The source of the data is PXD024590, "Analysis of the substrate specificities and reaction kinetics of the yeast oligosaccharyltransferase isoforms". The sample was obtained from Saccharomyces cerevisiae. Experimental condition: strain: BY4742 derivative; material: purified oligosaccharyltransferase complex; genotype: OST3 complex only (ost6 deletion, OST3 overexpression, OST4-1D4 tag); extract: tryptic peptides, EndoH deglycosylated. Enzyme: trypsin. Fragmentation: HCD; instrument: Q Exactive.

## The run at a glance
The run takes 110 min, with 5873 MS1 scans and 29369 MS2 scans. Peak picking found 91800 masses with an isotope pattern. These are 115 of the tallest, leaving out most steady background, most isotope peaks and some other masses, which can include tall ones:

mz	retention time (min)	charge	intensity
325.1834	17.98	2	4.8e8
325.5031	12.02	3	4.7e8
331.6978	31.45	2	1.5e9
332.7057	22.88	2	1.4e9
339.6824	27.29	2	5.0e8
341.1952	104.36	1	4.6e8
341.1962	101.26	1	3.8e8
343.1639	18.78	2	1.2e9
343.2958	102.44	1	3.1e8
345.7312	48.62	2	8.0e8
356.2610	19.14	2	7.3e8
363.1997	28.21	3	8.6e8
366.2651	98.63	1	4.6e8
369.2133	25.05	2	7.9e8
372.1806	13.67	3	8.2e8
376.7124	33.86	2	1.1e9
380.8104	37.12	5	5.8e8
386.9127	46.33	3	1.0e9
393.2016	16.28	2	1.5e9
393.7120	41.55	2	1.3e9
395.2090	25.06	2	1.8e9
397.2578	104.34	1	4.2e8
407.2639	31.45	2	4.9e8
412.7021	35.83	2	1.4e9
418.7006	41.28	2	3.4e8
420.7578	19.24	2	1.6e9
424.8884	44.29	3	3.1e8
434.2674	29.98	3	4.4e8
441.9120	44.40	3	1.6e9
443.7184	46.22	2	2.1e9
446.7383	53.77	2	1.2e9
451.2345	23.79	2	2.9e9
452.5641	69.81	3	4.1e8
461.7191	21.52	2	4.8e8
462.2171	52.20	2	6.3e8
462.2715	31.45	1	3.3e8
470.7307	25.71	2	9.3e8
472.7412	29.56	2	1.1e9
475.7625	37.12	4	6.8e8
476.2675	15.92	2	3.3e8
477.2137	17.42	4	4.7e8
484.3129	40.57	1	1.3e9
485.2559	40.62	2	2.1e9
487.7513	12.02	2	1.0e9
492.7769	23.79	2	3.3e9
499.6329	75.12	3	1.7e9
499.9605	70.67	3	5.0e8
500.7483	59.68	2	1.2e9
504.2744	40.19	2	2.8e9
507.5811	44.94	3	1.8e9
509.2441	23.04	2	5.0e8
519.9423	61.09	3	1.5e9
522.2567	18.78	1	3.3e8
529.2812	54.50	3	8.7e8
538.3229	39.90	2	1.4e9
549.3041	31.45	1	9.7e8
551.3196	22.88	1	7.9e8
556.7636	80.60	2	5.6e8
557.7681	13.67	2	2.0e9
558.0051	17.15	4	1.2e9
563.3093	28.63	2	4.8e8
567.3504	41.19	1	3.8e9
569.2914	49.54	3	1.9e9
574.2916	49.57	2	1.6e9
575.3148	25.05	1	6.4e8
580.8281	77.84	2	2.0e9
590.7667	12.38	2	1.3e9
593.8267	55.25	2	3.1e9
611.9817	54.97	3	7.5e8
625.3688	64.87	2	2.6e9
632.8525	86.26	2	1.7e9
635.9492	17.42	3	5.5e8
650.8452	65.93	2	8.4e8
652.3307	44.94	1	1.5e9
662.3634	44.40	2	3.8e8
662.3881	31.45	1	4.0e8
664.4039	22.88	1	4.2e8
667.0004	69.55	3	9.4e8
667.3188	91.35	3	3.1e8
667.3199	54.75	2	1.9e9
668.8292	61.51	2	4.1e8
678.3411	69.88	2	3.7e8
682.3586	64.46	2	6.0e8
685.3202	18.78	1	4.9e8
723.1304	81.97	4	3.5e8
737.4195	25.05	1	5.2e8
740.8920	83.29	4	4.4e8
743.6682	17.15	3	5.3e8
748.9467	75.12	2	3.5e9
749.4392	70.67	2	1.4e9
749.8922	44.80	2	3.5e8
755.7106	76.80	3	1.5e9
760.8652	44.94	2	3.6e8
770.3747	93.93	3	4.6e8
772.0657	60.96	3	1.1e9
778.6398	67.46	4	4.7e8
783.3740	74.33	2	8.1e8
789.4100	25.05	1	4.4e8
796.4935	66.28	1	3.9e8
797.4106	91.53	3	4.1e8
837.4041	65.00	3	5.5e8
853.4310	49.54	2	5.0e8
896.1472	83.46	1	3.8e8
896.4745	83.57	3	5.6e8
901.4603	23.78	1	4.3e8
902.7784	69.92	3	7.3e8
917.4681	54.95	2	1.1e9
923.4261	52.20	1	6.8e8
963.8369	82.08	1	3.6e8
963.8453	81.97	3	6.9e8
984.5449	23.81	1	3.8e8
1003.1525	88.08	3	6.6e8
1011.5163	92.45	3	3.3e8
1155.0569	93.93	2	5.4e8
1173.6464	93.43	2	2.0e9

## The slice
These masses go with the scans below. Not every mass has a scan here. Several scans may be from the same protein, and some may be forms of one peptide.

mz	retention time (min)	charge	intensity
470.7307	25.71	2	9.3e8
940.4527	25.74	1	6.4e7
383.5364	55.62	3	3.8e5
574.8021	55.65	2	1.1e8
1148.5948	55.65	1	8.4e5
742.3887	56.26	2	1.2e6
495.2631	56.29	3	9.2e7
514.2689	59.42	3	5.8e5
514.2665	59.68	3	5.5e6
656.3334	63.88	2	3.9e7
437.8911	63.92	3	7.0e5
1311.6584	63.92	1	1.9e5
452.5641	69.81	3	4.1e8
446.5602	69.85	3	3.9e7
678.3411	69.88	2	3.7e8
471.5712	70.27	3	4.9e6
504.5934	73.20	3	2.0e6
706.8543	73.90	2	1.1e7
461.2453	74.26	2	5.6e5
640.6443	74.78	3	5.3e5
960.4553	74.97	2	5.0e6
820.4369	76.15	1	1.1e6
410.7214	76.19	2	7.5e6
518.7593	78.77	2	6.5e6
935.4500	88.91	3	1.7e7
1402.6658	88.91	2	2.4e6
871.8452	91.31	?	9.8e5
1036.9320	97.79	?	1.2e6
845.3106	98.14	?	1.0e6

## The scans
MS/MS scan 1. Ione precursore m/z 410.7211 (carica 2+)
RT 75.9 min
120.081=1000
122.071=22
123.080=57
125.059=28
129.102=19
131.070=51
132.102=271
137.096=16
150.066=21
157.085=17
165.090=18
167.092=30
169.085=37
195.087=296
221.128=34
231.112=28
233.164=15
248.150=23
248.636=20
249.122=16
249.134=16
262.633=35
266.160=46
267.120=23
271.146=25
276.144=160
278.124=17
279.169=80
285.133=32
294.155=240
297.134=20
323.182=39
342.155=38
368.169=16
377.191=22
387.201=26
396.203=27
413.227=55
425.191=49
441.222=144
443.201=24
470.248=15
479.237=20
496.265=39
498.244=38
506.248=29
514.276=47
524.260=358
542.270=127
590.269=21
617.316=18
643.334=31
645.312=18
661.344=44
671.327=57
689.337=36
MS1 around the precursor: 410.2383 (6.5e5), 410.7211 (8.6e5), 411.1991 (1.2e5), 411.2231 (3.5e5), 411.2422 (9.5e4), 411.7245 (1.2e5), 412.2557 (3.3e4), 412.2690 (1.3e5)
Fragment annotation:
Imm-F: 120.081
y1: 132.102
a2: 167.092
b2: 195.087
int FT-CO: 221.128
int FT-H2O: 231.112
int FT: 249.122
b5-H2O++: 262.633
a3: 266.160
b3-H2O: 276.144
y2: 279.169
b3: 294.155
a4: 413.227
b4: 441.222
a5: 514.276
b5-H2O: 524.260
b5: 542.270
a6: 661.344
b6-H2O: 671.327
b6: 689.337
Candidate peptides:
1) HGVFTFL	95%
From: Dolichyl-diphosphooligosaccharide--protein glycosyltransferase subunit WBP1 (WBP1, P33767)

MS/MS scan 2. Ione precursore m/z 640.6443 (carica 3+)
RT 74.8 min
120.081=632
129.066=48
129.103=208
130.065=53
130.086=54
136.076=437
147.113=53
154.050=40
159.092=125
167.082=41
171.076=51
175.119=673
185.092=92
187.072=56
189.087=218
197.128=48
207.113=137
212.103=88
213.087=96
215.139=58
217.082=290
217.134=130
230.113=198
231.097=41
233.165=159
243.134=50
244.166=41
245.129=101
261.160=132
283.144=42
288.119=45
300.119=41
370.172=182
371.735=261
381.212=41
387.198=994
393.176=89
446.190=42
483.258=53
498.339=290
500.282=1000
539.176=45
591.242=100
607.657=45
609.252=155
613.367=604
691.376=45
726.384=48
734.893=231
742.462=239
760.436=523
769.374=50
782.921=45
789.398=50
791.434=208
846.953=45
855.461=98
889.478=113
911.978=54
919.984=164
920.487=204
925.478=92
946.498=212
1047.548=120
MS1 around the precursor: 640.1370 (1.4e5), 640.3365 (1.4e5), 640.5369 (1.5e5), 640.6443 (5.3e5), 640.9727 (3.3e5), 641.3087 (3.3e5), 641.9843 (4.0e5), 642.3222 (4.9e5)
Fragment annotation:
Imm-F: 120.081
Imm-Y: 136.076
y1: 175.119
int PD-CO: 185.092
int GE: 187.072
a2: 189.087
int TQ-H2O: 212.103
int PD: 213.087
b2: 217.082
int TQ: 230.113
int ET: 231.097
int FI-CO: 233.165
int FI: 261.160
int TGE: 288.119
b3-H2O: 300.119
y3-NH3: 370.172
y3: 387.198
int TQY: 393.176
b4: 446.190
y4-NH3: 483.258
y4: 500.282
b5-H2O: 591.242
b5: 609.252
y5: 613.367
y6: 760.436
y7: 889.478
y8: 946.498
y9: 1047.548
Candidate peptides:
1) SETQYYTTGEFILPDR	90%
From: Dolichyl-diphosphooligosaccharide--protein glycosyltransferase subunit WBP1 (WBP1, P33767)

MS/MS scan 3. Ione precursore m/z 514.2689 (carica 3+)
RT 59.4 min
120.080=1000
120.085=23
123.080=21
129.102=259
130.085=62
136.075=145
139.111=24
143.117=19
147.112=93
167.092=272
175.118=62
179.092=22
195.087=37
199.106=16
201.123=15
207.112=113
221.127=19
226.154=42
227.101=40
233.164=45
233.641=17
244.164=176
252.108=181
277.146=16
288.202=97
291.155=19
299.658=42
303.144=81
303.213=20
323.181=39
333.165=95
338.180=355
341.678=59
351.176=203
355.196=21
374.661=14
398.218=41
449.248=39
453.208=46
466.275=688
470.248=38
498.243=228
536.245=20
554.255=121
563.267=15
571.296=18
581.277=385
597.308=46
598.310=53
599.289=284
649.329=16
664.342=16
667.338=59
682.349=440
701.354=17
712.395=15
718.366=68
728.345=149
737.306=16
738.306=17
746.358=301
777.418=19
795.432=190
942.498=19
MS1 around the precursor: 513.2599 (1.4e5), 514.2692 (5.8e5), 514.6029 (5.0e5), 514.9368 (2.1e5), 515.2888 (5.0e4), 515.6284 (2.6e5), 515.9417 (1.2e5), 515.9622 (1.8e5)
Fragment annotation:
Imm-F: 120.080
y1-H2O: 129.102
y1-NH3: 130.085
Imm-Y: 136.075
y1: 147.112
a1: 167.092
y3++: 233.641
b2: 252.108
y4++: 291.155
y2: 303.213
a3: 323.181
b3-H2O: 333.165
y5++: 341.678
b3: 351.176
y6++: 398.218
y3-NH3: 449.248
y3: 466.275
a4: 470.248
b4: 498.243
int TDYR: 536.245
a5: 571.296
b5-H2O: 581.277
b5: 599.289
y5-H2O: 664.342
y5: 682.349
a6: 718.366
b6-H2O: 728.345
b6: 746.358
y6-H2O: 777.418
y6: 795.432
y7: 942.498
Candidate peptides:
1) H[Carbamidomethyl]GVFTFLTDYRK	45%
2) [Carbamidomethyl]-HGVFTFLTDYRK	45%
Localization is not certain.
From: Dolichyl-diphosphooligosaccharide--protein glycosyltransferase subunit WBP1 (WBP1, P33767)

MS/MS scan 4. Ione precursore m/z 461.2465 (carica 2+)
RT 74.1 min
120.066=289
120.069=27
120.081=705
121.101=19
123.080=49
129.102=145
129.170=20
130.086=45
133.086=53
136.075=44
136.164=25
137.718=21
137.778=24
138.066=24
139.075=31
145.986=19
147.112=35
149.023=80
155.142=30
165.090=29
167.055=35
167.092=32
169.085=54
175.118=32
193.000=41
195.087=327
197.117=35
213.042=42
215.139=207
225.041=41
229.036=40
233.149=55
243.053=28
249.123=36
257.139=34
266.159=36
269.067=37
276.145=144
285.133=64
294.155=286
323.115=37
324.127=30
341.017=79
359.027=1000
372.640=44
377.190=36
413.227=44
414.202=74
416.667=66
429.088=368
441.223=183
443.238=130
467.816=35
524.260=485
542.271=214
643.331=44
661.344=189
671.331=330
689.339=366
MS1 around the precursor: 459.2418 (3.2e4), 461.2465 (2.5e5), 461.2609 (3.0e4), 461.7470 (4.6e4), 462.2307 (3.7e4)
Compared with scan 1, the neutral mass is about 101.05 Da heavier. Recurring here: scan 1's b2, b3, b4, b5 and b6. Shifted by that mass: scan 1's y1 to 233.149 (y2 here).
Fragment annotation:
y1: 120.066
Imm-F: 120.081
a2: 167.092
b2: 195.087
y2-H2O: 215.139
y2: 233.149
int FT: 249.123
a3: 266.159
b3-H2O: 276.145
b3: 294.155
a4: 413.227
b4: 441.223
b5-H2O: 524.260
b5: 542.271
a6: 661.344
b6-H2O: 671.331
b6: 689.339
Candidate peptides:
1) HGVFTFLT	99%
From: Dolichyl-diphosphooligosaccharide--protein glycosyltransferase subunit WBP1 (WBP1, P33767)

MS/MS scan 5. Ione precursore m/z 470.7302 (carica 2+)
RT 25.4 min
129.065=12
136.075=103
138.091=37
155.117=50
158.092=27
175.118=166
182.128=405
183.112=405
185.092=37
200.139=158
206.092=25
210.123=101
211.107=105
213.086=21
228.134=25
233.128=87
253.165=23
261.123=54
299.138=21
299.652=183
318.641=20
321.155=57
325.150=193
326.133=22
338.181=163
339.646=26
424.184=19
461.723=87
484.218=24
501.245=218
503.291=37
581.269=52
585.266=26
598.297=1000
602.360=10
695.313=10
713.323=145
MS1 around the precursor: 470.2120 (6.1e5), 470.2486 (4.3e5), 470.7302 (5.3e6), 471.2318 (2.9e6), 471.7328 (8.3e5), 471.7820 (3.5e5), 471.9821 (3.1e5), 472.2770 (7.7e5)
Fragment annotation:
Imm-Y: 136.075
y1-NH3: 158.092
y1: 175.118
int DP-CO: 185.092
a2: 200.139
b2-H2O: 210.123
b2-NH3: 211.107
int DP: 213.086
b2: 228.134
int PY-CO: 233.128
int PY: 261.123
y4++: 299.652
y2-NH3: 321.155
b3-H2O: 325.150
b3-NH3: 326.133
y2: 338.181
int PYY: 424.184
precursor-H2O++: 461.723
y3-NH3: 484.218
y3: 501.245
y4-NH3: 581.269
b5-H2O: 585.266
y4: 598.297
y5-H2O: 695.313
y5: 713.323
Candidate peptides:
1) QVDPYYR	99%
From: Dolichyl-diphosphooligosaccharide--protein glycosyltransferase subunit WBP1 (WBP1, P33767)

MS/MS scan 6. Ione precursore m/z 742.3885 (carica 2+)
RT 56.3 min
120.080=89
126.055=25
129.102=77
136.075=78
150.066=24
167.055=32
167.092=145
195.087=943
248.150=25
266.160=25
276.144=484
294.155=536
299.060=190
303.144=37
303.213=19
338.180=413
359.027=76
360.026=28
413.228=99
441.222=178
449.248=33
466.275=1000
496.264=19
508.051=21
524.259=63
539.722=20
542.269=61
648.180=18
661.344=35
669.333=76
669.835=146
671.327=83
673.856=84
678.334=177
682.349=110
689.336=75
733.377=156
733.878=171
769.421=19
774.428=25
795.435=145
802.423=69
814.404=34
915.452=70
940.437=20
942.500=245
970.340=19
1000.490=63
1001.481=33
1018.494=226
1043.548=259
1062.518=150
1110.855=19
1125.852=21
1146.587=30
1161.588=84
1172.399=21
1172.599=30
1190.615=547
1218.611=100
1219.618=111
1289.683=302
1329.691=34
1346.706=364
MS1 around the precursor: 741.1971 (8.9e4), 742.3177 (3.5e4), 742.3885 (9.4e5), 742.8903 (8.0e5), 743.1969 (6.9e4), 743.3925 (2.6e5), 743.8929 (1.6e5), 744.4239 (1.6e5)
Relative to scan 4, this peptide measures about 562.28 Da heavier. The peaks in common include that scan's b2, b3, b4, b5 and b6. Shifted by that mass: scan 4's y1 to 682.349 (y5 here), y2 to 795.435 (y6 here).
Fragment annotation:
Imm-F: 120.080
y1-H2O: 129.102
Imm-Y: 136.075
a2: 167.092
b2: 195.087
a3: 266.160
b3-H2O: 276.144
b3: 294.155
y2: 303.213
a4: 413.228
b4: 441.222
y3-NH3: 449.248
y3: 466.275
b5-H2O: 524.259
b5: 542.269
a6: 661.344
b11++: 669.333
b6-H2O: 671.327
y11++: 673.856
y5: 682.349
b6: 689.336
precursor-H2O++: 733.377
precursor-NH3++: 733.878
a7: 774.428
y6: 795.435
b7: 802.423
y7: 942.500
b9-H2O: 1000.490
b9: 1018.494
y8: 1043.548
y9-H2O: 1172.599
y9: 1190.615
y10: 1289.683
y11: 1346.706
Candidate peptides:
1) HGVFTFLTDYRK	99%
From: Dolichyl-diphosphooligosaccharide--protein glycosyltransferase subunit WBP1 (WBP1, P33767)

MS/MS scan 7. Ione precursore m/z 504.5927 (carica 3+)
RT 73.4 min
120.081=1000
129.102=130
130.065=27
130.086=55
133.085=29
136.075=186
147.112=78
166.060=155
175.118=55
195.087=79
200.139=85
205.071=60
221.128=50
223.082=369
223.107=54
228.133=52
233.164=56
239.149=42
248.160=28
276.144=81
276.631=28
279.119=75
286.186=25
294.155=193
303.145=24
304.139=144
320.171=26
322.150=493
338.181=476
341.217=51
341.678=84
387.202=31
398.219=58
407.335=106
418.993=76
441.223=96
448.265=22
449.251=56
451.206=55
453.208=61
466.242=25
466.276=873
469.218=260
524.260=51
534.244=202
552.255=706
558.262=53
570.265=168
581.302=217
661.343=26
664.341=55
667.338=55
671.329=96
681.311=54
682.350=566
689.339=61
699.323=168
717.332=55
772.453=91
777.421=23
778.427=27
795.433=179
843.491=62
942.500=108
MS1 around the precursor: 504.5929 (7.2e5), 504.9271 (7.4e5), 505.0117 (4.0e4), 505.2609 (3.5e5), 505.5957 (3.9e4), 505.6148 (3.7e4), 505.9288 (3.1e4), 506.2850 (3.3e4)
Relative to scan 6, the neutral mass is about 27.99 Da heavier. Shared peaks include scan 6's y3, y5, y6 and y7. Moved by the same mass: that scan's b2 to 223.082, b3 to 322.150, b4 to 469.218, b5 to 570.265, b6 to 717.332.
Fragment annotation:
Imm-F: 120.081
y1-H2O: 129.102
y1-NH3: 130.086
Imm-Y: 136.075
y1: 147.112
b1: 166.060
a2: 195.087
b2-H2O: 205.071
b2: 223.082
b5-H2O++: 276.631
y2-NH3: 286.186
a3: 294.155
b3-H2O: 304.139
int YR: 320.171
b3: 322.150
y5++: 341.678
y6++: 398.219
a4: 441.223
y3-H2O: 448.265
y3-NH3: 449.251
b4-H2O: 451.206
y3: 466.276
b4: 469.218
b5-H2O: 552.255
b5: 570.265
y4: 581.302
y5-H2O: 664.341
y5: 682.350
a6: 689.339
b6-H2O: 699.323
b6: 717.332
y6-H2O: 777.421
y6: 795.433
y7: 942.500
Candidate peptides:
1) [Formyl]-HGVFTFLTDYRK	85%
From: Dolichyl-diphosphooligosaccharide--protein glycosyltransferase subunit WBP1 (WBP1, P33767)

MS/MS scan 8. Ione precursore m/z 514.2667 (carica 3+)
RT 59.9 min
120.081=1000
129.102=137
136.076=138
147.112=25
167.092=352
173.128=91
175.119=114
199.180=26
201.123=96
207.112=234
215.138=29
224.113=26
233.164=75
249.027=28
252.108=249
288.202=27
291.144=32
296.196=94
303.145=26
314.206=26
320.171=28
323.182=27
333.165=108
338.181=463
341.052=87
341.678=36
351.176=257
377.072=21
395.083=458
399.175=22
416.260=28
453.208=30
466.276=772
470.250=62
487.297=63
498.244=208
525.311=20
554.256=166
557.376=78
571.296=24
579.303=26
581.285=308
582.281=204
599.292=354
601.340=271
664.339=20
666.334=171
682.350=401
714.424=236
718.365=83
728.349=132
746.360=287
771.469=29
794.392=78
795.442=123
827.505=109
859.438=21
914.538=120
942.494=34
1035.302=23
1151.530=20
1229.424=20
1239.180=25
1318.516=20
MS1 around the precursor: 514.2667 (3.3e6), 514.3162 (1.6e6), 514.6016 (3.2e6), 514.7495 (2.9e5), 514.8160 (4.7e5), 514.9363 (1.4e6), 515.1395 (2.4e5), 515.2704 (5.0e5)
Relative to scan 6, the neutral mass is about 57.02 Da heavier. Recurring here: that scan's y3, y5 and y7. Moved by the same mass: that scan's b2 to 252.108, b3 to 351.176, b4 to 498.244, b5 to 599.292, b6 to 746.360.
Fragment annotation:
Imm-F: 120.081
y1-H2O: 129.102
Imm-Y: 136.076
y1: 147.112
a1: 167.092
int LT: 215.138
a2: 224.113
b2: 252.108
b5-H2O++: 291.144
int YR: 320.171
a3: 323.182
b3-H2O: 333.165
y5++: 341.678
b3: 351.176
y3: 466.276
a4: 470.250
b4: 498.244
a5: 571.296
b5-H2O: 581.285
b5: 599.292
y5-H2O: 664.339
y5: 682.350
a6: 718.365
b6-H2O: 728.349
b6: 746.360
b7: 859.438
y7: 942.494
Candidate peptides:
1) H[Carbamidomethyl]GVFTFLTDYRK	55%
2) [Carbamidomethyl]-HGVFTFLTDYRK	20%
Localization is not certain.
From: Dolichyl-diphosphooligosaccharide--protein glycosyltransferase subunit WBP1 (WBP1, P33767), if the peptide is right

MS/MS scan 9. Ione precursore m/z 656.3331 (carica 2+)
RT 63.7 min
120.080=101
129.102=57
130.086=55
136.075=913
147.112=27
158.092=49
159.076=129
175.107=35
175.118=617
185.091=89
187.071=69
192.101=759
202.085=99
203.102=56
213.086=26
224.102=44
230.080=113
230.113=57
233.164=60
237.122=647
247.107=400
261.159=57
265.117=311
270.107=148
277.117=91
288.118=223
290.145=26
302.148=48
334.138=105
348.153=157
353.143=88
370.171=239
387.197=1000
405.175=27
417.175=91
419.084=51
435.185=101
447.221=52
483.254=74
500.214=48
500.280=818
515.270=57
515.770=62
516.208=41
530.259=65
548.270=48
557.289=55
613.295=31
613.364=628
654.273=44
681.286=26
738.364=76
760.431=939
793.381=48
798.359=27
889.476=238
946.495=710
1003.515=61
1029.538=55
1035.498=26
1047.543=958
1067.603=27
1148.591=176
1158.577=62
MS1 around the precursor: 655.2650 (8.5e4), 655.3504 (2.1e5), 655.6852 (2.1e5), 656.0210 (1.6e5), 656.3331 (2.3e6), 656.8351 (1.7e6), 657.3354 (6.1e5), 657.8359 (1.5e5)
Compared with scan 2, the neutral mass is about 608.26 Da lighter. The peaks in common include scan 2's y1, y3, y4, y5, y6, y7, y8 and y9.
Fragment annotation:
Imm-F: 120.080
Imm-Y: 136.075
y1-NH3: 158.092
int TG: 159.076
int TT-CO: 175.107
y1: 175.118
int PD-CO: 185.091
int GE: 187.071
int TT: 203.102
int PD: 213.086
int FI-CO: 233.164
a2: 237.122
b2-H2O: 247.107
int FI: 261.159
b2: 265.117
int TGE-H2O: 270.107
int EF: 277.117
int TGE: 288.118
y2: 290.145
int GEF: 334.138
b3-H2O: 348.153
y3-NH3: 370.171
y3: 387.197
b4-H2O: 405.175
int TGEF: 435.185
int GEFI: 447.221
y4-NH3: 483.254
y4: 500.280
y9-H2O++: 515.270
y9-H2O++ isotope: 515.770
y5: 613.364
b6-H2O: 681.286
y6: 760.431
y7: 889.476
y8: 946.495
y9-H2O: 1029.538
y9: 1047.543
y10: 1148.591
Candidate peptides:
1) YTTGEFILPDR	99%
From: Dolichyl-diphosphooligosaccharide--protein glycosyltransferase subunit WBP1 (WBP1, P33767)

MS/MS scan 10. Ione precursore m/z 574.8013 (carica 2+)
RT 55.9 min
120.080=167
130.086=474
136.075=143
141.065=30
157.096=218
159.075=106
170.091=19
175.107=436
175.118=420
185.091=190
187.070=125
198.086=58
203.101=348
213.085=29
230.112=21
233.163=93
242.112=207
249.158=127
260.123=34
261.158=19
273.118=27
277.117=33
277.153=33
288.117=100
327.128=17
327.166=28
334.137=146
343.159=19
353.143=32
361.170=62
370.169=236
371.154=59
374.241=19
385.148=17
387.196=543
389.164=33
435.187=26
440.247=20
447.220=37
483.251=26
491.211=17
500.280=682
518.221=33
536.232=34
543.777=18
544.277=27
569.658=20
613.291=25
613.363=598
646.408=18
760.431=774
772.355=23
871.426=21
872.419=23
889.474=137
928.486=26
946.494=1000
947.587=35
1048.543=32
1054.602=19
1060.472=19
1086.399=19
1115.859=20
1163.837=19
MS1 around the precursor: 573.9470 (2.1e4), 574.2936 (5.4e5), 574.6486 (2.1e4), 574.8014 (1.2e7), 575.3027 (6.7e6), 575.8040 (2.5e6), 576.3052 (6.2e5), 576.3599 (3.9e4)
Against scan 9, the neutral mass is about 163.06 Da lighter. Shared peaks include scan 9's y1, y3, y4, y5, y6, y7 and y8.
Fragment annotation:
Imm-F: 120.080
int TG-H2O: 141.065
int TG: 159.075
a2: 175.107
y1: 175.118
b2-H2O: 185.091
int GE: 187.070
b2: 203.101
int PD: 213.085
int FI-CO: 233.163
b3-H2O: 242.112
b3: 260.123
int FI: 261.158
y2-NH3: 273.118
int EF: 277.117
int TGE: 288.117
int GEF: 334.137
a4: 361.170
y3-NH3: 370.169
b4-H2O: 371.154
int FIL: 374.241
y3: 387.196
b4: 389.164
int TGEF: 435.187
int GEFI: 447.220
y4-NH3: 483.251
y4: 500.280
b5-H2O: 518.221
b5: 536.232
y5: 613.363
y6: 760.431
y7: 889.474
y8-H2O: 928.486
y8: 946.494
Candidate peptides:
1) TTGEFILPDR	99%
From: Dolichyl-diphosphooligosaccharide--protein glycosyltransferase subunit WBP1 (WBP1, P33767)

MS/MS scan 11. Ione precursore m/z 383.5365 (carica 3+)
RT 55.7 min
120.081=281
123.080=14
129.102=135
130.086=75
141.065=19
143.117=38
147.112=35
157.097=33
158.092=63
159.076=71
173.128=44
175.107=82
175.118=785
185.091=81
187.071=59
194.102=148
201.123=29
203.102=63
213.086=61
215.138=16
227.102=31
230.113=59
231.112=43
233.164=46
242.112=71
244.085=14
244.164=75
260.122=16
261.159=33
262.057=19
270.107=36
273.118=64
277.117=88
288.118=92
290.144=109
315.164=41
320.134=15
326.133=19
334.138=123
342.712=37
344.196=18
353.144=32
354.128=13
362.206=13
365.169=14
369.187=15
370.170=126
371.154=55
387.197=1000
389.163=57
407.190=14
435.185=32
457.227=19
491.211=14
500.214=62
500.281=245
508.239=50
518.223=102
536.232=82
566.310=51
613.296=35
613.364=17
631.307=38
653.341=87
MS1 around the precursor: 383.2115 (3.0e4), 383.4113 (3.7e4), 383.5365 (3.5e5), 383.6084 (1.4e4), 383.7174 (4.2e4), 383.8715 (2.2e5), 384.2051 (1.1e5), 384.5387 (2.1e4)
Same neutral mass as scan 10, in a different charge state and at about the same time. Shared peaks include that scan's b2, b3, b4, b5, y1, y3, y4 and y5.
Fragment annotation:
Imm-F: 120.081
int TG-H2O: 141.065
y1-NH3: 158.092
int TG: 159.076
a2: 175.107
y1: 175.118
b2-H2O: 185.091
int GE: 187.071
y3++: 194.102
b2: 203.102
int PD: 213.086
int FI-CO: 233.164
b3-H2O: 242.112
b3: 260.122
int FI: 261.159
int TGE-H2O: 270.107
y2-NH3: 273.118
int EF: 277.117
int TGE: 288.118
y2: 290.144
int GEF: 334.138
y3-H2O: 369.187
y3-NH3: 370.170
b4-H2O: 371.154
y3: 387.197
b4: 389.163
int TGEF: 435.185
y4: 500.281
a5: 508.239
b5-H2O: 518.223
b5: 536.232
y5: 613.364
b6-H2O: 631.307
Candidate peptides:
1) TTGEFILPDR	99%
From: Dolichyl-diphosphooligosaccharide--protein glycosyltransferase subunit WBP1 (WBP1, P33767)

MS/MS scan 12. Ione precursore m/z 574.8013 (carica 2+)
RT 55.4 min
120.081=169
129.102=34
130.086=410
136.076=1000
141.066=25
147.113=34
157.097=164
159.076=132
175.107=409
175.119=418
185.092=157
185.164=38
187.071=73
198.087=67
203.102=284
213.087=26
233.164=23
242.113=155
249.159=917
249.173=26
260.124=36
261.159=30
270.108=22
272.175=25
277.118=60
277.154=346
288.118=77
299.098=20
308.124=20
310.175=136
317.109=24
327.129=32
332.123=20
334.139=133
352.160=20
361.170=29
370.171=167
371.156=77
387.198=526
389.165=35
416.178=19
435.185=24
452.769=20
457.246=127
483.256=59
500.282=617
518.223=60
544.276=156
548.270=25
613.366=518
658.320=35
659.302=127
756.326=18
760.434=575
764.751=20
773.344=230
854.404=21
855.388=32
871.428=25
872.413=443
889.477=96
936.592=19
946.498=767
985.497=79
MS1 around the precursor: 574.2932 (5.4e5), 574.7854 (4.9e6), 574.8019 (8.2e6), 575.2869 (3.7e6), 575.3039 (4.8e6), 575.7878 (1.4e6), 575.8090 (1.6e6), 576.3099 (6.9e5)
The same precursor as scan 10. Recurring here: that scan's b4, y1, y3, y4, y5, y6, y7 and y8.
Fragment annotation:
Imm-F: 120.081
int TG-H2O: 141.066
int TG: 159.076
a2: 175.107
y1: 175.119
b2-H2O: 185.092
int GE: 187.071
b2: 203.102
int PD: 213.087
int FI-CO: 233.164
b3-H2O: 242.113
b3: 260.124
int FI: 261.159
int TGE-H2O: 270.108
int EF: 277.118
int TGE: 288.118
int GEF: 334.139
a4: 361.170
y3-NH3: 370.171
b4-H2O: 371.156
y3: 387.198
b4: 389.165
int TGEF: 435.185
y4-NH3: 483.256
y4: 500.282
b5-H2O: 518.223
y5: 613.366
y6: 760.434
y7: 889.477
y8: 946.498
Candidate peptides:
1) TTGEFILPDR	99%
From: Dolichyl-diphosphooligosaccharide--protein glycosyltransferase subunit WBP1 (WBP1, P33767)

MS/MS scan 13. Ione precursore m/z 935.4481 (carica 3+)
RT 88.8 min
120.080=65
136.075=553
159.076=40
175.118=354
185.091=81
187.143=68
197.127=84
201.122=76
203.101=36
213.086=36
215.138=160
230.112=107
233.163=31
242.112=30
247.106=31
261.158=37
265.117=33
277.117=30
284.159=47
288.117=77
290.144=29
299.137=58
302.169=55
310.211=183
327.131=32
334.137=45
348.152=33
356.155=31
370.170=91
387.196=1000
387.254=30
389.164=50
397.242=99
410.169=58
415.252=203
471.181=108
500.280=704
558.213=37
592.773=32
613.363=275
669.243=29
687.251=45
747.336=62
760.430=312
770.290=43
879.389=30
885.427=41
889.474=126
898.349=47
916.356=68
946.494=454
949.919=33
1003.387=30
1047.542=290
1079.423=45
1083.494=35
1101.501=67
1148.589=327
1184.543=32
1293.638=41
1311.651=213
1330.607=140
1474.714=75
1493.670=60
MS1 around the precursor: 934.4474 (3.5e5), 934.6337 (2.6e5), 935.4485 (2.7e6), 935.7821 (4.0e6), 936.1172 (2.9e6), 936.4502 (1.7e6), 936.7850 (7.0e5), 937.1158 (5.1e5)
Against scan 2, this peptide measures about 884.41 Da heavier. The peaks in common include that scan's y1, y3, y4, y5, y6, y7, y8 and y9. Moved by the same mass: that scan's b2 to 1101.501 (b11 here), b4 to 1330.607 (b13 here), b5 to 1493.670 (b14 here).
Fragment annotation:
Imm-F: 120.080
Imm-Y: 136.075
int TG: 159.076
y1: 175.118
int SP: 185.091
a2: 187.143
b2-H2O: 197.127
int LS: 201.122
int TT: 203.101
int PD: 213.086
b2: 215.138
int TQ: 230.112
int FI-CO: 233.163
int PSG: 242.112
int YT-H2O: 247.106
int FI: 261.158
int YT: 265.117
int EF: 277.117
int TLS-H2O: 284.159
int TGE: 288.117
y2: 290.144
int YY-CO: 299.137
int TLS: 302.169
b3-H2O: 310.211
int YY: 327.131
int GEF: 334.137
int PSGN: 356.155
y3-NH3: 370.170
y3: 387.196
int TTGE: 389.164
b4-H2O: 397.242
b4: 415.252
int PSGND: 471.181
y4: 500.280
int PSGNDS: 558.213
y5: 613.363
y6: 760.430
b9: 885.427
y7: 889.474
y8: 946.494
y9: 1047.542
b11-H2O: 1083.494
b11: 1101.501
y10: 1148.589
b12-H2O: 1184.543
y11-H2O: 1293.638
y11: 1311.651
b13: 1330.607
y12: 1474.714
b14: 1493.670
Candidate peptides:
1) LTLSPSGNDSETQYYTTGEFILPDR	99%
From: Dolichyl-diphosphooligosaccharide--protein glycosyltransferase subunit WBP1 (WBP1, P33767)

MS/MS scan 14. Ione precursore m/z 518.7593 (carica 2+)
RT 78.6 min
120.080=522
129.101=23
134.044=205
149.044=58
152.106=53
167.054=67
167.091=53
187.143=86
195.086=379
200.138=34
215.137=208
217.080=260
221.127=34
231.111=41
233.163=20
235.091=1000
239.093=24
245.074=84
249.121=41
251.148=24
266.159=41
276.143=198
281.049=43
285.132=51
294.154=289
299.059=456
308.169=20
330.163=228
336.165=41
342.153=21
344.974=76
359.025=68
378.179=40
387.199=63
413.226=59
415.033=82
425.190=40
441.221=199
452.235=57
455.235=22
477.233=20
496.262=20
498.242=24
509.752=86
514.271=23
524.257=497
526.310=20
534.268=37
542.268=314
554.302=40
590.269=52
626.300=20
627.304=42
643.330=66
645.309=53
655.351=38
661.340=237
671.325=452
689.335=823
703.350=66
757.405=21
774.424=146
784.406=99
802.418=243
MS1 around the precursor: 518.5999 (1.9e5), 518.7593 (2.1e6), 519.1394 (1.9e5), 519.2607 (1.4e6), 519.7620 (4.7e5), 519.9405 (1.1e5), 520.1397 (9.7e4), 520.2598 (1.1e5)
Compared with scan 4, the neutral mass is about 115.03 Da heavier. Shared peaks include scan 4's b2, b3, b4, b5 and b6. Moved by the same mass: scan 4's y1 to 235.091 (y2 here).
Fragment annotation:
Imm-F: 120.080
y1: 134.044
a2: 167.091
int LT-CO: 187.143
b2: 195.086
int LT: 215.137
y2-H2O: 217.080
int FT-CO: 221.127
int FT-H2O: 231.111
y2: 235.091
int FT: 249.121
a3: 266.159
b3-H2O: 276.143
b3: 294.154
y3-H2O: 330.163
b6-H2O++: 336.165
a4: 413.226
b4: 441.221
b8++: 452.235
y4-H2O: 477.233
precursor-H2O++: 509.752
a5: 514.271
b5-H2O: 524.257
b5: 542.268
a6: 661.340
b6-H2O: 671.325
b6: 689.335
a7: 774.424
b7-H2O: 784.406
b7: 802.418
Candidate peptides:
1) HGVFTFLTD	99%
From: Dolichyl-diphosphooligosaccharide--protein glycosyltransferase subunit WBP1 (WBP1, P33767)

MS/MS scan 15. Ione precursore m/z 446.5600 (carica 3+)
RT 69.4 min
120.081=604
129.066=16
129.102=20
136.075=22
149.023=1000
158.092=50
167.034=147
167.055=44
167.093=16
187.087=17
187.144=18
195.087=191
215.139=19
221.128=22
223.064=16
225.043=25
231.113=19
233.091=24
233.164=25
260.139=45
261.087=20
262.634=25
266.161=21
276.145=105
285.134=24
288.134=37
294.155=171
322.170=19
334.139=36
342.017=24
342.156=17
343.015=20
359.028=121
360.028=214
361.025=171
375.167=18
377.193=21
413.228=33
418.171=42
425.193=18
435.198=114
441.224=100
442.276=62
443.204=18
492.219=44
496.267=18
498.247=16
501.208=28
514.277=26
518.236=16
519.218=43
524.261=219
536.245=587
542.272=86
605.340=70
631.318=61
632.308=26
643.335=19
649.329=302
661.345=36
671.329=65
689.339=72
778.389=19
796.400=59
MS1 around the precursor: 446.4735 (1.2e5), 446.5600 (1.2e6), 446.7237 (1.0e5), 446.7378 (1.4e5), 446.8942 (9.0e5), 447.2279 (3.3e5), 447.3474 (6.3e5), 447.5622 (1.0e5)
Relative to scan 6, this peptide measures about 146.10 Da lighter. Shared peaks include that scan's b2, b3, b4, b5 and b6. Moved by the same mass: scan 6's y5 to 536.245 (y4 here), y6 to 649.329 (y5 here), y7 to 796.400 (y6 here).
Fragment annotation:
Imm-F: 120.081
Imm-Y: 136.075
y1-NH3: 158.092
a2: 167.093
int LT-CO: 187.144
b2: 195.087
int LT: 215.139
int D[Dehydrated]Y-CO: 233.091
int D[Dehydrated]Y: 261.087
b5-H2O++: 262.634
a3: 266.161
b3-H2O: 276.145
b3: 294.155
a4: 413.228
y3-NH3: 418.171
y3: 435.198
b4: 441.224
a5: 514.277
y4-H2O: 518.236
y4-NH3: 519.218
b5-H2O: 524.261
y4: 536.245
b5: 542.272
y5-H2O: 631.318
y5-NH3: 632.308
y5: 649.329
a6: 661.345
b6-H2O: 671.329
b6: 689.339
y6-H2O: 778.389
y6: 796.400
Candidate peptides:
1) HGVFTFLTD[Dehydrated]YR	85%
From: Dolichyl-diphosphooligosaccharide--protein glycosyltransferase subunit WBP1 (WBP1, P33767)

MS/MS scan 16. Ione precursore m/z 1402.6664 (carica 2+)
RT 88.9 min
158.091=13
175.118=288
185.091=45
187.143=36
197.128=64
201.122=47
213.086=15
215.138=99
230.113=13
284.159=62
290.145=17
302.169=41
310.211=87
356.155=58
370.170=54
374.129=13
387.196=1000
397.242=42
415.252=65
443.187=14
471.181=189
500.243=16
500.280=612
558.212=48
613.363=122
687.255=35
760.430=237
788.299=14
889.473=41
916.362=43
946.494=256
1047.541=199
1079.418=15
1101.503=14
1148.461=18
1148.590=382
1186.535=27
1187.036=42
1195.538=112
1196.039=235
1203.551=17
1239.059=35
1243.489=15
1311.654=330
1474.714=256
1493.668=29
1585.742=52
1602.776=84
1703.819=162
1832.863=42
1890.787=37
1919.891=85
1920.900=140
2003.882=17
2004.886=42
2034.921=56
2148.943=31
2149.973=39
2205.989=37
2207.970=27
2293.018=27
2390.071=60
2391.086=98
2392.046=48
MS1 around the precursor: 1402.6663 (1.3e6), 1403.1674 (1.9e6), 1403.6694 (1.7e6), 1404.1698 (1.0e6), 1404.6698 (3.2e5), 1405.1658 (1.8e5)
The same neutral mass as scan 13, in a different charge state and at about the same time. Recurring here: scan 13's y5, y6, y7, y8, y9, y10, y11 and y12.
Fragment annotation:
y1-NH3: 158.091
y1: 175.118
int SP: 185.091
a2: 187.143
b2-H2O: 197.128
int LS: 201.122
int PD: 213.086
b2: 215.138
int TQ: 230.113
int TLS-H2O: 284.159
y2: 290.145
int TLS: 302.169
b3-H2O: 310.211
int PSGN: 356.155
y3-NH3: 370.170
int SGND: 374.129
y3: 387.196
b4-H2O: 397.242
b4: 415.252
int PSGND: 471.181
y4: 500.280
int PSGNDS: 558.212
y5: 613.363
y6: 760.430
y7: 889.473
y8: 946.494
y9: 1047.541
b11: 1101.503
y10: 1148.590
y21-H2O++: 1186.535
y21-H2O++ isotope: 1187.036
y21++: 1195.538
y21++ isotope: 1196.039
y22++: 1239.059
y11: 1311.654
y12: 1474.714
b14: 1493.668
y13-NH3: 1585.742
y13: 1602.776
y14: 1703.819
y15: 1832.863
y16: 1919.891
y16 isotope: 1920.900
y17: 2034.921
y18: 2148.943
y19: 2205.989
y20: 2293.018
y21: 2390.071
y21 isotope: 2391.086
Candidate peptides:
1) LTLSPSGNDSETQYYTTGEFILPDR	99%
From: Dolichyl-diphosphooligosaccharide--protein glycosyltransferase subunit WBP1 (WBP1, P33767)

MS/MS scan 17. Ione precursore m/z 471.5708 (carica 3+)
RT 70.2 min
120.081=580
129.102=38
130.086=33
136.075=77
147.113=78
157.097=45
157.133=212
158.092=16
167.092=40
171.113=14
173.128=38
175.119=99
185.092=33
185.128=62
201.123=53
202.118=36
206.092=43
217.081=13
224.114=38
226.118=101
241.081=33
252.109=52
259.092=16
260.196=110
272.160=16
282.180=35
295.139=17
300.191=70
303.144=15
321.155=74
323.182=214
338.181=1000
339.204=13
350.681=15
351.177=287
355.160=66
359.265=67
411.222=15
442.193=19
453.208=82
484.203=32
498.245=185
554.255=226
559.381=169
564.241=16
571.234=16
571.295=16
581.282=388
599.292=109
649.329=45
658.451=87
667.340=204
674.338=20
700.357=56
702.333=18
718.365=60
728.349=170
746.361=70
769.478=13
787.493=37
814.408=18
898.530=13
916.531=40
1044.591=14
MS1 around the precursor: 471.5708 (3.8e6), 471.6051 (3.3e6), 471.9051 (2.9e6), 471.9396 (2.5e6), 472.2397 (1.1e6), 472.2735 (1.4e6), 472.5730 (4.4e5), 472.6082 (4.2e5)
Fragment annotation:
Imm-F: 120.081
int GV-CO: 129.102
Imm-Y: 136.075
int GV: 157.097
y1-NH3: 158.092
a1: 167.092
y1: 175.119
int TD: 217.081
a2: 224.114
b2: 252.109
y2-NH3: 321.155
a3: 323.182
y2: 338.181
b3: 351.177
y3: 453.208
b4: 498.245
y4: 554.255
a5: 571.295
b5-H2O: 581.282
b5: 599.292
y5-H2O: 649.329
y5: 667.340
a6: 718.365
b6-H2O: 728.349
b6: 746.361
y6: 814.408
Candidate peptides:
1) [Carbamidomethyl]-HGVFTFLTDYR	45%
2) H[Carbamidomethyl]GVFTFLTDYR	25%
Localization is not certain.
From: Dolichyl-diphosphooligosaccharide--protein glycosyltransferase subunit WBP1 (WBP1, P33767), if the peptide is right

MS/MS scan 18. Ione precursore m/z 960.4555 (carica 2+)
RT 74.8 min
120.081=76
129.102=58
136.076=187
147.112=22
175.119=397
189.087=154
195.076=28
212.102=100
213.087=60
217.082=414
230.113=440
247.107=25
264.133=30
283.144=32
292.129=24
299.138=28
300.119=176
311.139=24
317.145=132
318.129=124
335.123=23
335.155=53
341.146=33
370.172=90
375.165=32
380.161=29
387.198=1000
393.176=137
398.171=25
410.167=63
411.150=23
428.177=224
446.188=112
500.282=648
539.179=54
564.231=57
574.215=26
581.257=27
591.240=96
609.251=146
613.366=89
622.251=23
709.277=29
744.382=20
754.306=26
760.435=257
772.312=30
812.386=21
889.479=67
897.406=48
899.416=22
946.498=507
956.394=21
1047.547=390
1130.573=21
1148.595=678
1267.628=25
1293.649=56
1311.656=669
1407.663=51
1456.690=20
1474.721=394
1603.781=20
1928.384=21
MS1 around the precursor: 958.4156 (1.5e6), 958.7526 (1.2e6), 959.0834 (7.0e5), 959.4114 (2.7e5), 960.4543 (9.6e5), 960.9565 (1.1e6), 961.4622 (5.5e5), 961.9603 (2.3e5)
Same neutral mass as scan 2, in a different charge state and at about the same time. Shared peaks include scan 2's y1, y3, y4, y5, y6, y7, y8 and y9.
Fragment annotation:
Imm-F: 120.081
Imm-Y: 136.076
y1: 175.119
a2: 189.087
int TQ-H2O: 212.102
int PD: 213.087
b2: 217.082
int TQ: 230.113
int QY-CO: 264.133
int QY: 292.129
b3-H2O: 300.119
b3: 318.129
y3-NH3: 370.172
int TQY-H2O: 375.165
y3: 387.198
int TQY: 393.176
b4-H2O: 428.177
b4: 446.188
y4: 500.282
a5: 581.257
b5-H2O: 591.240
b5: 609.251
y5: 613.366
b6-H2O: 754.306
y6: 760.435
b6: 772.312
y7: 889.479
y8: 946.498
b8-H2O: 956.394
y9: 1047.547
y10-H2O: 1130.573
y10: 1148.595
y11-H2O: 1293.649
y11: 1311.656
y12: 1474.721
Candidate peptides:
1) SETQYYTTGEFILPDR	99%
From: Dolichyl-diphosphooligosaccharide--protein glycosyltransferase subunit WBP1 (WBP1, P33767)

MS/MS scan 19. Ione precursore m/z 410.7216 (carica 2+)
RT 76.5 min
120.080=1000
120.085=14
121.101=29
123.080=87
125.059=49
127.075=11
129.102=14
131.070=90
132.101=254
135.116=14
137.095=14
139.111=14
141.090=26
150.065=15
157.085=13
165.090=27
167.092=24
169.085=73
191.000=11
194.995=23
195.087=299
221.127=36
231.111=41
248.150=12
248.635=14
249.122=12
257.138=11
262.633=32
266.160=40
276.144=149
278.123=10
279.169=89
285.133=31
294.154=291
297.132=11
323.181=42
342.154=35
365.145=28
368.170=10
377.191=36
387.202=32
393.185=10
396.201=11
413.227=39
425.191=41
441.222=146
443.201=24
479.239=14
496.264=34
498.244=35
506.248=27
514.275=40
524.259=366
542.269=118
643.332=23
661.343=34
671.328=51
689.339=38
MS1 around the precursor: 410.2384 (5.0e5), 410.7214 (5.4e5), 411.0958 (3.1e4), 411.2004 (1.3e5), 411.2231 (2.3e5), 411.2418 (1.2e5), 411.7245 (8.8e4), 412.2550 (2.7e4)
The same precursor as scan 1. Shared peaks include scan 1's b2, b3, b4, b5, b6, y1 and y2.
Fragment annotation:
Imm-F: 120.080
y1: 132.101
a2: 167.092
b2: 195.087
int FT-CO: 221.127
int FT-H2O: 231.111
int FT: 249.122
b5-H2O++: 262.633
a3: 266.160
b3-H2O: 276.144
y2: 279.169
b3: 294.154
a4: 413.227
b4: 441.222
a5: 514.275
b5-H2O: 524.259
b5: 542.269
a6: 661.343
b6-H2O: 671.328
b6: 689.339
Candidate peptides:
1) HGVFTFL	95%
From: Dolichyl-diphosphooligosaccharide--protein glycosyltransferase subunit WBP1 (WBP1, P33767)

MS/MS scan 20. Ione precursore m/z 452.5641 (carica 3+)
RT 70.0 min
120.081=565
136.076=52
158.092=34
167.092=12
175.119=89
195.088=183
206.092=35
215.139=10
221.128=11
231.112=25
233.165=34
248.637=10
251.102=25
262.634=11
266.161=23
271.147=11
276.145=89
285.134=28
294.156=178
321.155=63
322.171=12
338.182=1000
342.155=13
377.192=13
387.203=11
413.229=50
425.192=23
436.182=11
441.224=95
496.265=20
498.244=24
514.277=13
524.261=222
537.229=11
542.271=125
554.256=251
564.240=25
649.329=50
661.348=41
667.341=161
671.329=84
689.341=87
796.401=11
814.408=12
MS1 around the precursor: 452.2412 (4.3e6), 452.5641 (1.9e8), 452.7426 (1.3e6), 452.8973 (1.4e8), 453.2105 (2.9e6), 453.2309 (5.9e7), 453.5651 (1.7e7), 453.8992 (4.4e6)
Against scan 15, this peptide measures about 18.01 Da heavier. The peaks in common include scan 15's b2, b3, b4, b5 and b6. Moved by the same mass: that scan's y4 to 554.256, y5 to 667.341, y6 to 814.408.
Fragment annotation:
Imm-F: 120.081
Imm-Y: 136.076
y1-NH3: 158.092
a2: 167.092
y1: 175.119
b2: 195.088
int LT: 215.139
b5-H2O++: 262.634
a3: 266.161
b3-H2O: 276.145
b3: 294.156
y2-NH3: 321.155
y2: 338.182
a4: 413.229
y3-NH3: 436.182
b4: 441.224
a5: 514.277
b5-H2O: 524.261
y4-NH3: 537.229
b5: 542.271
y4: 554.256
y5-H2O: 649.329
a6: 661.348
y5: 667.341
b6-H2O: 671.329
b6: 689.341
y6-H2O: 796.401
y6: 814.408
Candidate peptides:
1) HGVFTFLTDYR	99%
From: Dolichyl-diphosphooligosaccharide--protein glycosyltransferase subunit WBP1 (WBP1, P33767)

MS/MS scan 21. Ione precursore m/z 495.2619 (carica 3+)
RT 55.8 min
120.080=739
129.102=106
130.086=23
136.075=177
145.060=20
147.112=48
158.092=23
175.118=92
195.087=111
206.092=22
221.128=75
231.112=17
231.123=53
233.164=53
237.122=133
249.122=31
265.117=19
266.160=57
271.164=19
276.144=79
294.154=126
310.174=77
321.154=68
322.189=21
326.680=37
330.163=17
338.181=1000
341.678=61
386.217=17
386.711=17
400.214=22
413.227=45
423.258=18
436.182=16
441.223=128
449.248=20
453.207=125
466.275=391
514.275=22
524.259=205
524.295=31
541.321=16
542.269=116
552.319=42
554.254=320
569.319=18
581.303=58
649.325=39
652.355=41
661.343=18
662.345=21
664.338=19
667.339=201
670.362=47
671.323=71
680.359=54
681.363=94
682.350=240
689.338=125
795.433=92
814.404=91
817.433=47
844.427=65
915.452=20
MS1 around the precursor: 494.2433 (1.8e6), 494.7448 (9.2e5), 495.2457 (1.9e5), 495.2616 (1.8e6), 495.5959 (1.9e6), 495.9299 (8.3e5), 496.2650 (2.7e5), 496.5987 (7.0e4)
The same neutral mass as scan 6, at another charge. Shared peaks include that scan's b2, b3, b4, b5, b6, y3, y5 and y6.
Fragment annotation:
Imm-F: 120.080
y1-H2O: 129.102
y1-NH3: 130.086
Imm-Y: 136.075
y1: 147.112
b2: 195.087
int FT-CO: 221.128
int FT-H2O: 231.112
int FT: 249.122
a3: 266.160
b3-H2O: 276.144
b3: 294.154
int LTD: 330.163
y5++: 341.678
a4: 413.227
b4: 441.223
y3-NH3: 449.248
y3: 466.275
a5: 514.275
b5-H2O: 524.259
b5: 542.269
y4: 581.303
a6: 661.343
y5-H2O: 664.338
b6-H2O: 671.323
y5: 682.350
b6: 689.338
y6: 795.433
Candidate peptides:
1) HGVFTFLTDYRK	99%
From: Dolichyl-diphosphooligosaccharide--protein glycosyltransferase subunit WBP1 (WBP1, P33767)

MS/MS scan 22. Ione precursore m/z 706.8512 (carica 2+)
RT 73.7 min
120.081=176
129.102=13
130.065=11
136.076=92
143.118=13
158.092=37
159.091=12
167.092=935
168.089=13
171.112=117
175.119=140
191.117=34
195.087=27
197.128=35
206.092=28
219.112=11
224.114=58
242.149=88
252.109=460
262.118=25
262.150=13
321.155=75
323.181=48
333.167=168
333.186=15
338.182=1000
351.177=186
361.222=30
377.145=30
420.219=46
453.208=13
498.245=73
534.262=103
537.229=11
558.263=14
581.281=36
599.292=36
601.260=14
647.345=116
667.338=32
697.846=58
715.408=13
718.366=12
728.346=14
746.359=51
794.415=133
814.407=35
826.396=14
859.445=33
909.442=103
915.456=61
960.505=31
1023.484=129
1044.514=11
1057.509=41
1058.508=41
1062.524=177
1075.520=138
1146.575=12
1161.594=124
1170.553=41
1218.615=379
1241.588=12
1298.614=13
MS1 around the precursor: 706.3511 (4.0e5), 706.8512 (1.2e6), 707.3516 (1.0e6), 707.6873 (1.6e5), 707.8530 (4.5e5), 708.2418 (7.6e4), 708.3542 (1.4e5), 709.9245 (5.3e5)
Compared with scan 20, the neutral mass is about 57.02 Da heavier. Shared peaks include scan 20's y1, y2, y5 and y6. Moved by the same mass: that scan's b2 to 252.109, b3 to 351.177, b4 to 498.245, b5 to 599.292, b6 to 746.359.
Fragment annotation:
Imm-F: 120.081
Imm-Y: 136.076
y1-NH3: 158.092
a1: 167.092
y1: 175.119
a2: 224.114
b2: 252.109
y2-NH3: 321.155
a3: 323.181
b3-H2O: 333.167
y2: 338.182
b3: 351.177
y3: 453.208
b4: 498.245
y4-NH3: 537.229
b5-H2O: 581.281
b5: 599.292
y5: 667.338
precursor-H2O++: 697.846
a6: 718.366
b6-H2O: 728.346
b6: 746.359
y6: 814.407
b7: 859.445
y7: 915.456
y8-H2O: 1044.514
b9-H2O: 1057.509
b9-H2O isotope: 1058.508
y8: 1062.524
b9: 1075.520
y9: 1161.594
y10: 1218.615
Candidate peptides:
1) H[Carbamidomethyl]GVFTFLTDYR	80%
2) [Carbamidomethyl]-HGVFTFLTDYR	10%
Localization is not certain.
From: Dolichyl-diphosphooligosaccharide--protein glycosyltransferase subunit WBP1 (WBP1, P33767)

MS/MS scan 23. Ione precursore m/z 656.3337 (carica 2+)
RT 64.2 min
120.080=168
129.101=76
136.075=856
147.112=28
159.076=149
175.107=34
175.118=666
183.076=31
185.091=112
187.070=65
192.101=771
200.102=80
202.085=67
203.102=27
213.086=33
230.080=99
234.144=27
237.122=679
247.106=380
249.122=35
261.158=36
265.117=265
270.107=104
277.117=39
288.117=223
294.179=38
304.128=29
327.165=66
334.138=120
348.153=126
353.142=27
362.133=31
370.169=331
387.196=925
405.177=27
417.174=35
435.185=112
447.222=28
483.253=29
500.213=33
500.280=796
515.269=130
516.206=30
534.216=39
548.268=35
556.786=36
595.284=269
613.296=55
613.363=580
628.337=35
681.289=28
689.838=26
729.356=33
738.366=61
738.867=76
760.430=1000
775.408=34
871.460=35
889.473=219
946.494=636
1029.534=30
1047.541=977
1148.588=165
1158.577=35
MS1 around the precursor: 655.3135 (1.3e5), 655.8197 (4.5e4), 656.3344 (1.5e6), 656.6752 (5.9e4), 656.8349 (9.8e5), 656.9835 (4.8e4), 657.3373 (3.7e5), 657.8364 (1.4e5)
The same precursor as scan 9. The peaks in common include scan 9's y3, y4, y5, y6, y7, y8, y9 and y10.
Fragment annotation:
Imm-F: 120.080
Imm-Y: 136.075
int TG: 159.076
int TT-CO: 175.107
y1: 175.118
int PD-CO: 185.091
int GE: 187.070
int TT: 203.102
int PD: 213.086
a2: 237.122
b2-H2O: 247.106
int EF-CO: 249.122
int FI: 261.158
b2: 265.117
int TGE-H2O: 270.107
int EF: 277.117
int TGE: 288.117
int GEF: 334.138
b3-H2O: 348.153
y3-NH3: 370.169
y3: 387.196
b4-H2O: 405.177
int TGEF: 435.185
int GEFI: 447.222
y4-NH3: 483.253
y4: 500.280
y9-H2O++: 515.269
b5-H2O: 534.216
y5: 613.363
b6-H2O: 681.289
y6: 760.430
y7-H2O: 871.460
y7: 889.473
y8: 946.494
y9-H2O: 1029.534
y9: 1047.541
y10: 1148.588
Candidate peptides:
1) YTTGEFILPDR	99%
From: Dolichyl-diphosphooligosaccharide--protein glycosyltransferase subunit WBP1 (WBP1, P33767)

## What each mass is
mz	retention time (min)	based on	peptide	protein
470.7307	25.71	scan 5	QVDPYYR	WBP1
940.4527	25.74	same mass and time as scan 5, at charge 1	QVDPYYR	WBP1
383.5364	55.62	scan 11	TTGEFILPDR	WBP1
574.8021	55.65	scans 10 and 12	TTGEFILPDR	WBP1
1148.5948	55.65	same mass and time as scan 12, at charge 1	TTGEFILPDR	WBP1
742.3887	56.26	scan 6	HGVFTFLTDYRK	WBP1
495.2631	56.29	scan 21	HGVFTFLTDYRK	WBP1
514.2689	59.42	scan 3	H[Carbamidomethyl]GVFTFLTDYRK (site uncertain)	WBP1
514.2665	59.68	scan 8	H[Carbamidomethyl]GVFTFLTDYRK (uncertain)	WBP1, if the peptide is right
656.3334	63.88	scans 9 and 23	YTTGEFILPDR	WBP1
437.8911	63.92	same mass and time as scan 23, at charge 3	YTTGEFILPDR	WBP1
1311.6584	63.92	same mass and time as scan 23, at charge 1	YTTGEFILPDR	WBP1
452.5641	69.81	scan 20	HGVFTFLTDYR	WBP1
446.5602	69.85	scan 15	HGVFTFLTD[Dehydrated]YR	WBP1
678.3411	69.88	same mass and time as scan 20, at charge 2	HGVFTFLTDYR	WBP1
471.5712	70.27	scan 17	[Carbamidomethyl]-HGVFTFLTDYR (only a guess)	WBP1, if the peptide is right
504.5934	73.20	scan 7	[Formyl]-HGVFTFLTDYRK	WBP1
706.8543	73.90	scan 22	H[Carbamidomethyl]GVFTFLTDYR (site uncertain)	WBP1
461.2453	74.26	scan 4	HGVFTFLT	WBP1
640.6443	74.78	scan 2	SETQYYTTGEFILPDR	WBP1
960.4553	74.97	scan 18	SETQYYTTGEFILPDR	WBP1
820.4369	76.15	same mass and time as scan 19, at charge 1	HGVFTFL	WBP1
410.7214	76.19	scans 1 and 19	HGVFTFL	WBP1
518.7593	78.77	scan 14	HGVFTFLTD	WBP1
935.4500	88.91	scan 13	LTLSPSGNDSETQYYTTGEFILPDR	WBP1
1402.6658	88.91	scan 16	LTLSPSGNDSETQYYTTGEFILPDR	WBP1
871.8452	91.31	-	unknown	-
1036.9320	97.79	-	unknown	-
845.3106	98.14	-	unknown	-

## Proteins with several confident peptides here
- Scans 1, 2, 3, 4, 5, 6, 7, 9, 10, 11, 12, 13, 14, 15, 16, 18, 19, 20, 21, 22 and 23: 10 peptides of Dolichyl-diphosphooligosaccharide--protein glycosyltransferase subunit WBP1 (WBP1, P33767). These scans cover residues 318-361 of its 430 residues. Scans 8 and 17 may belong here too.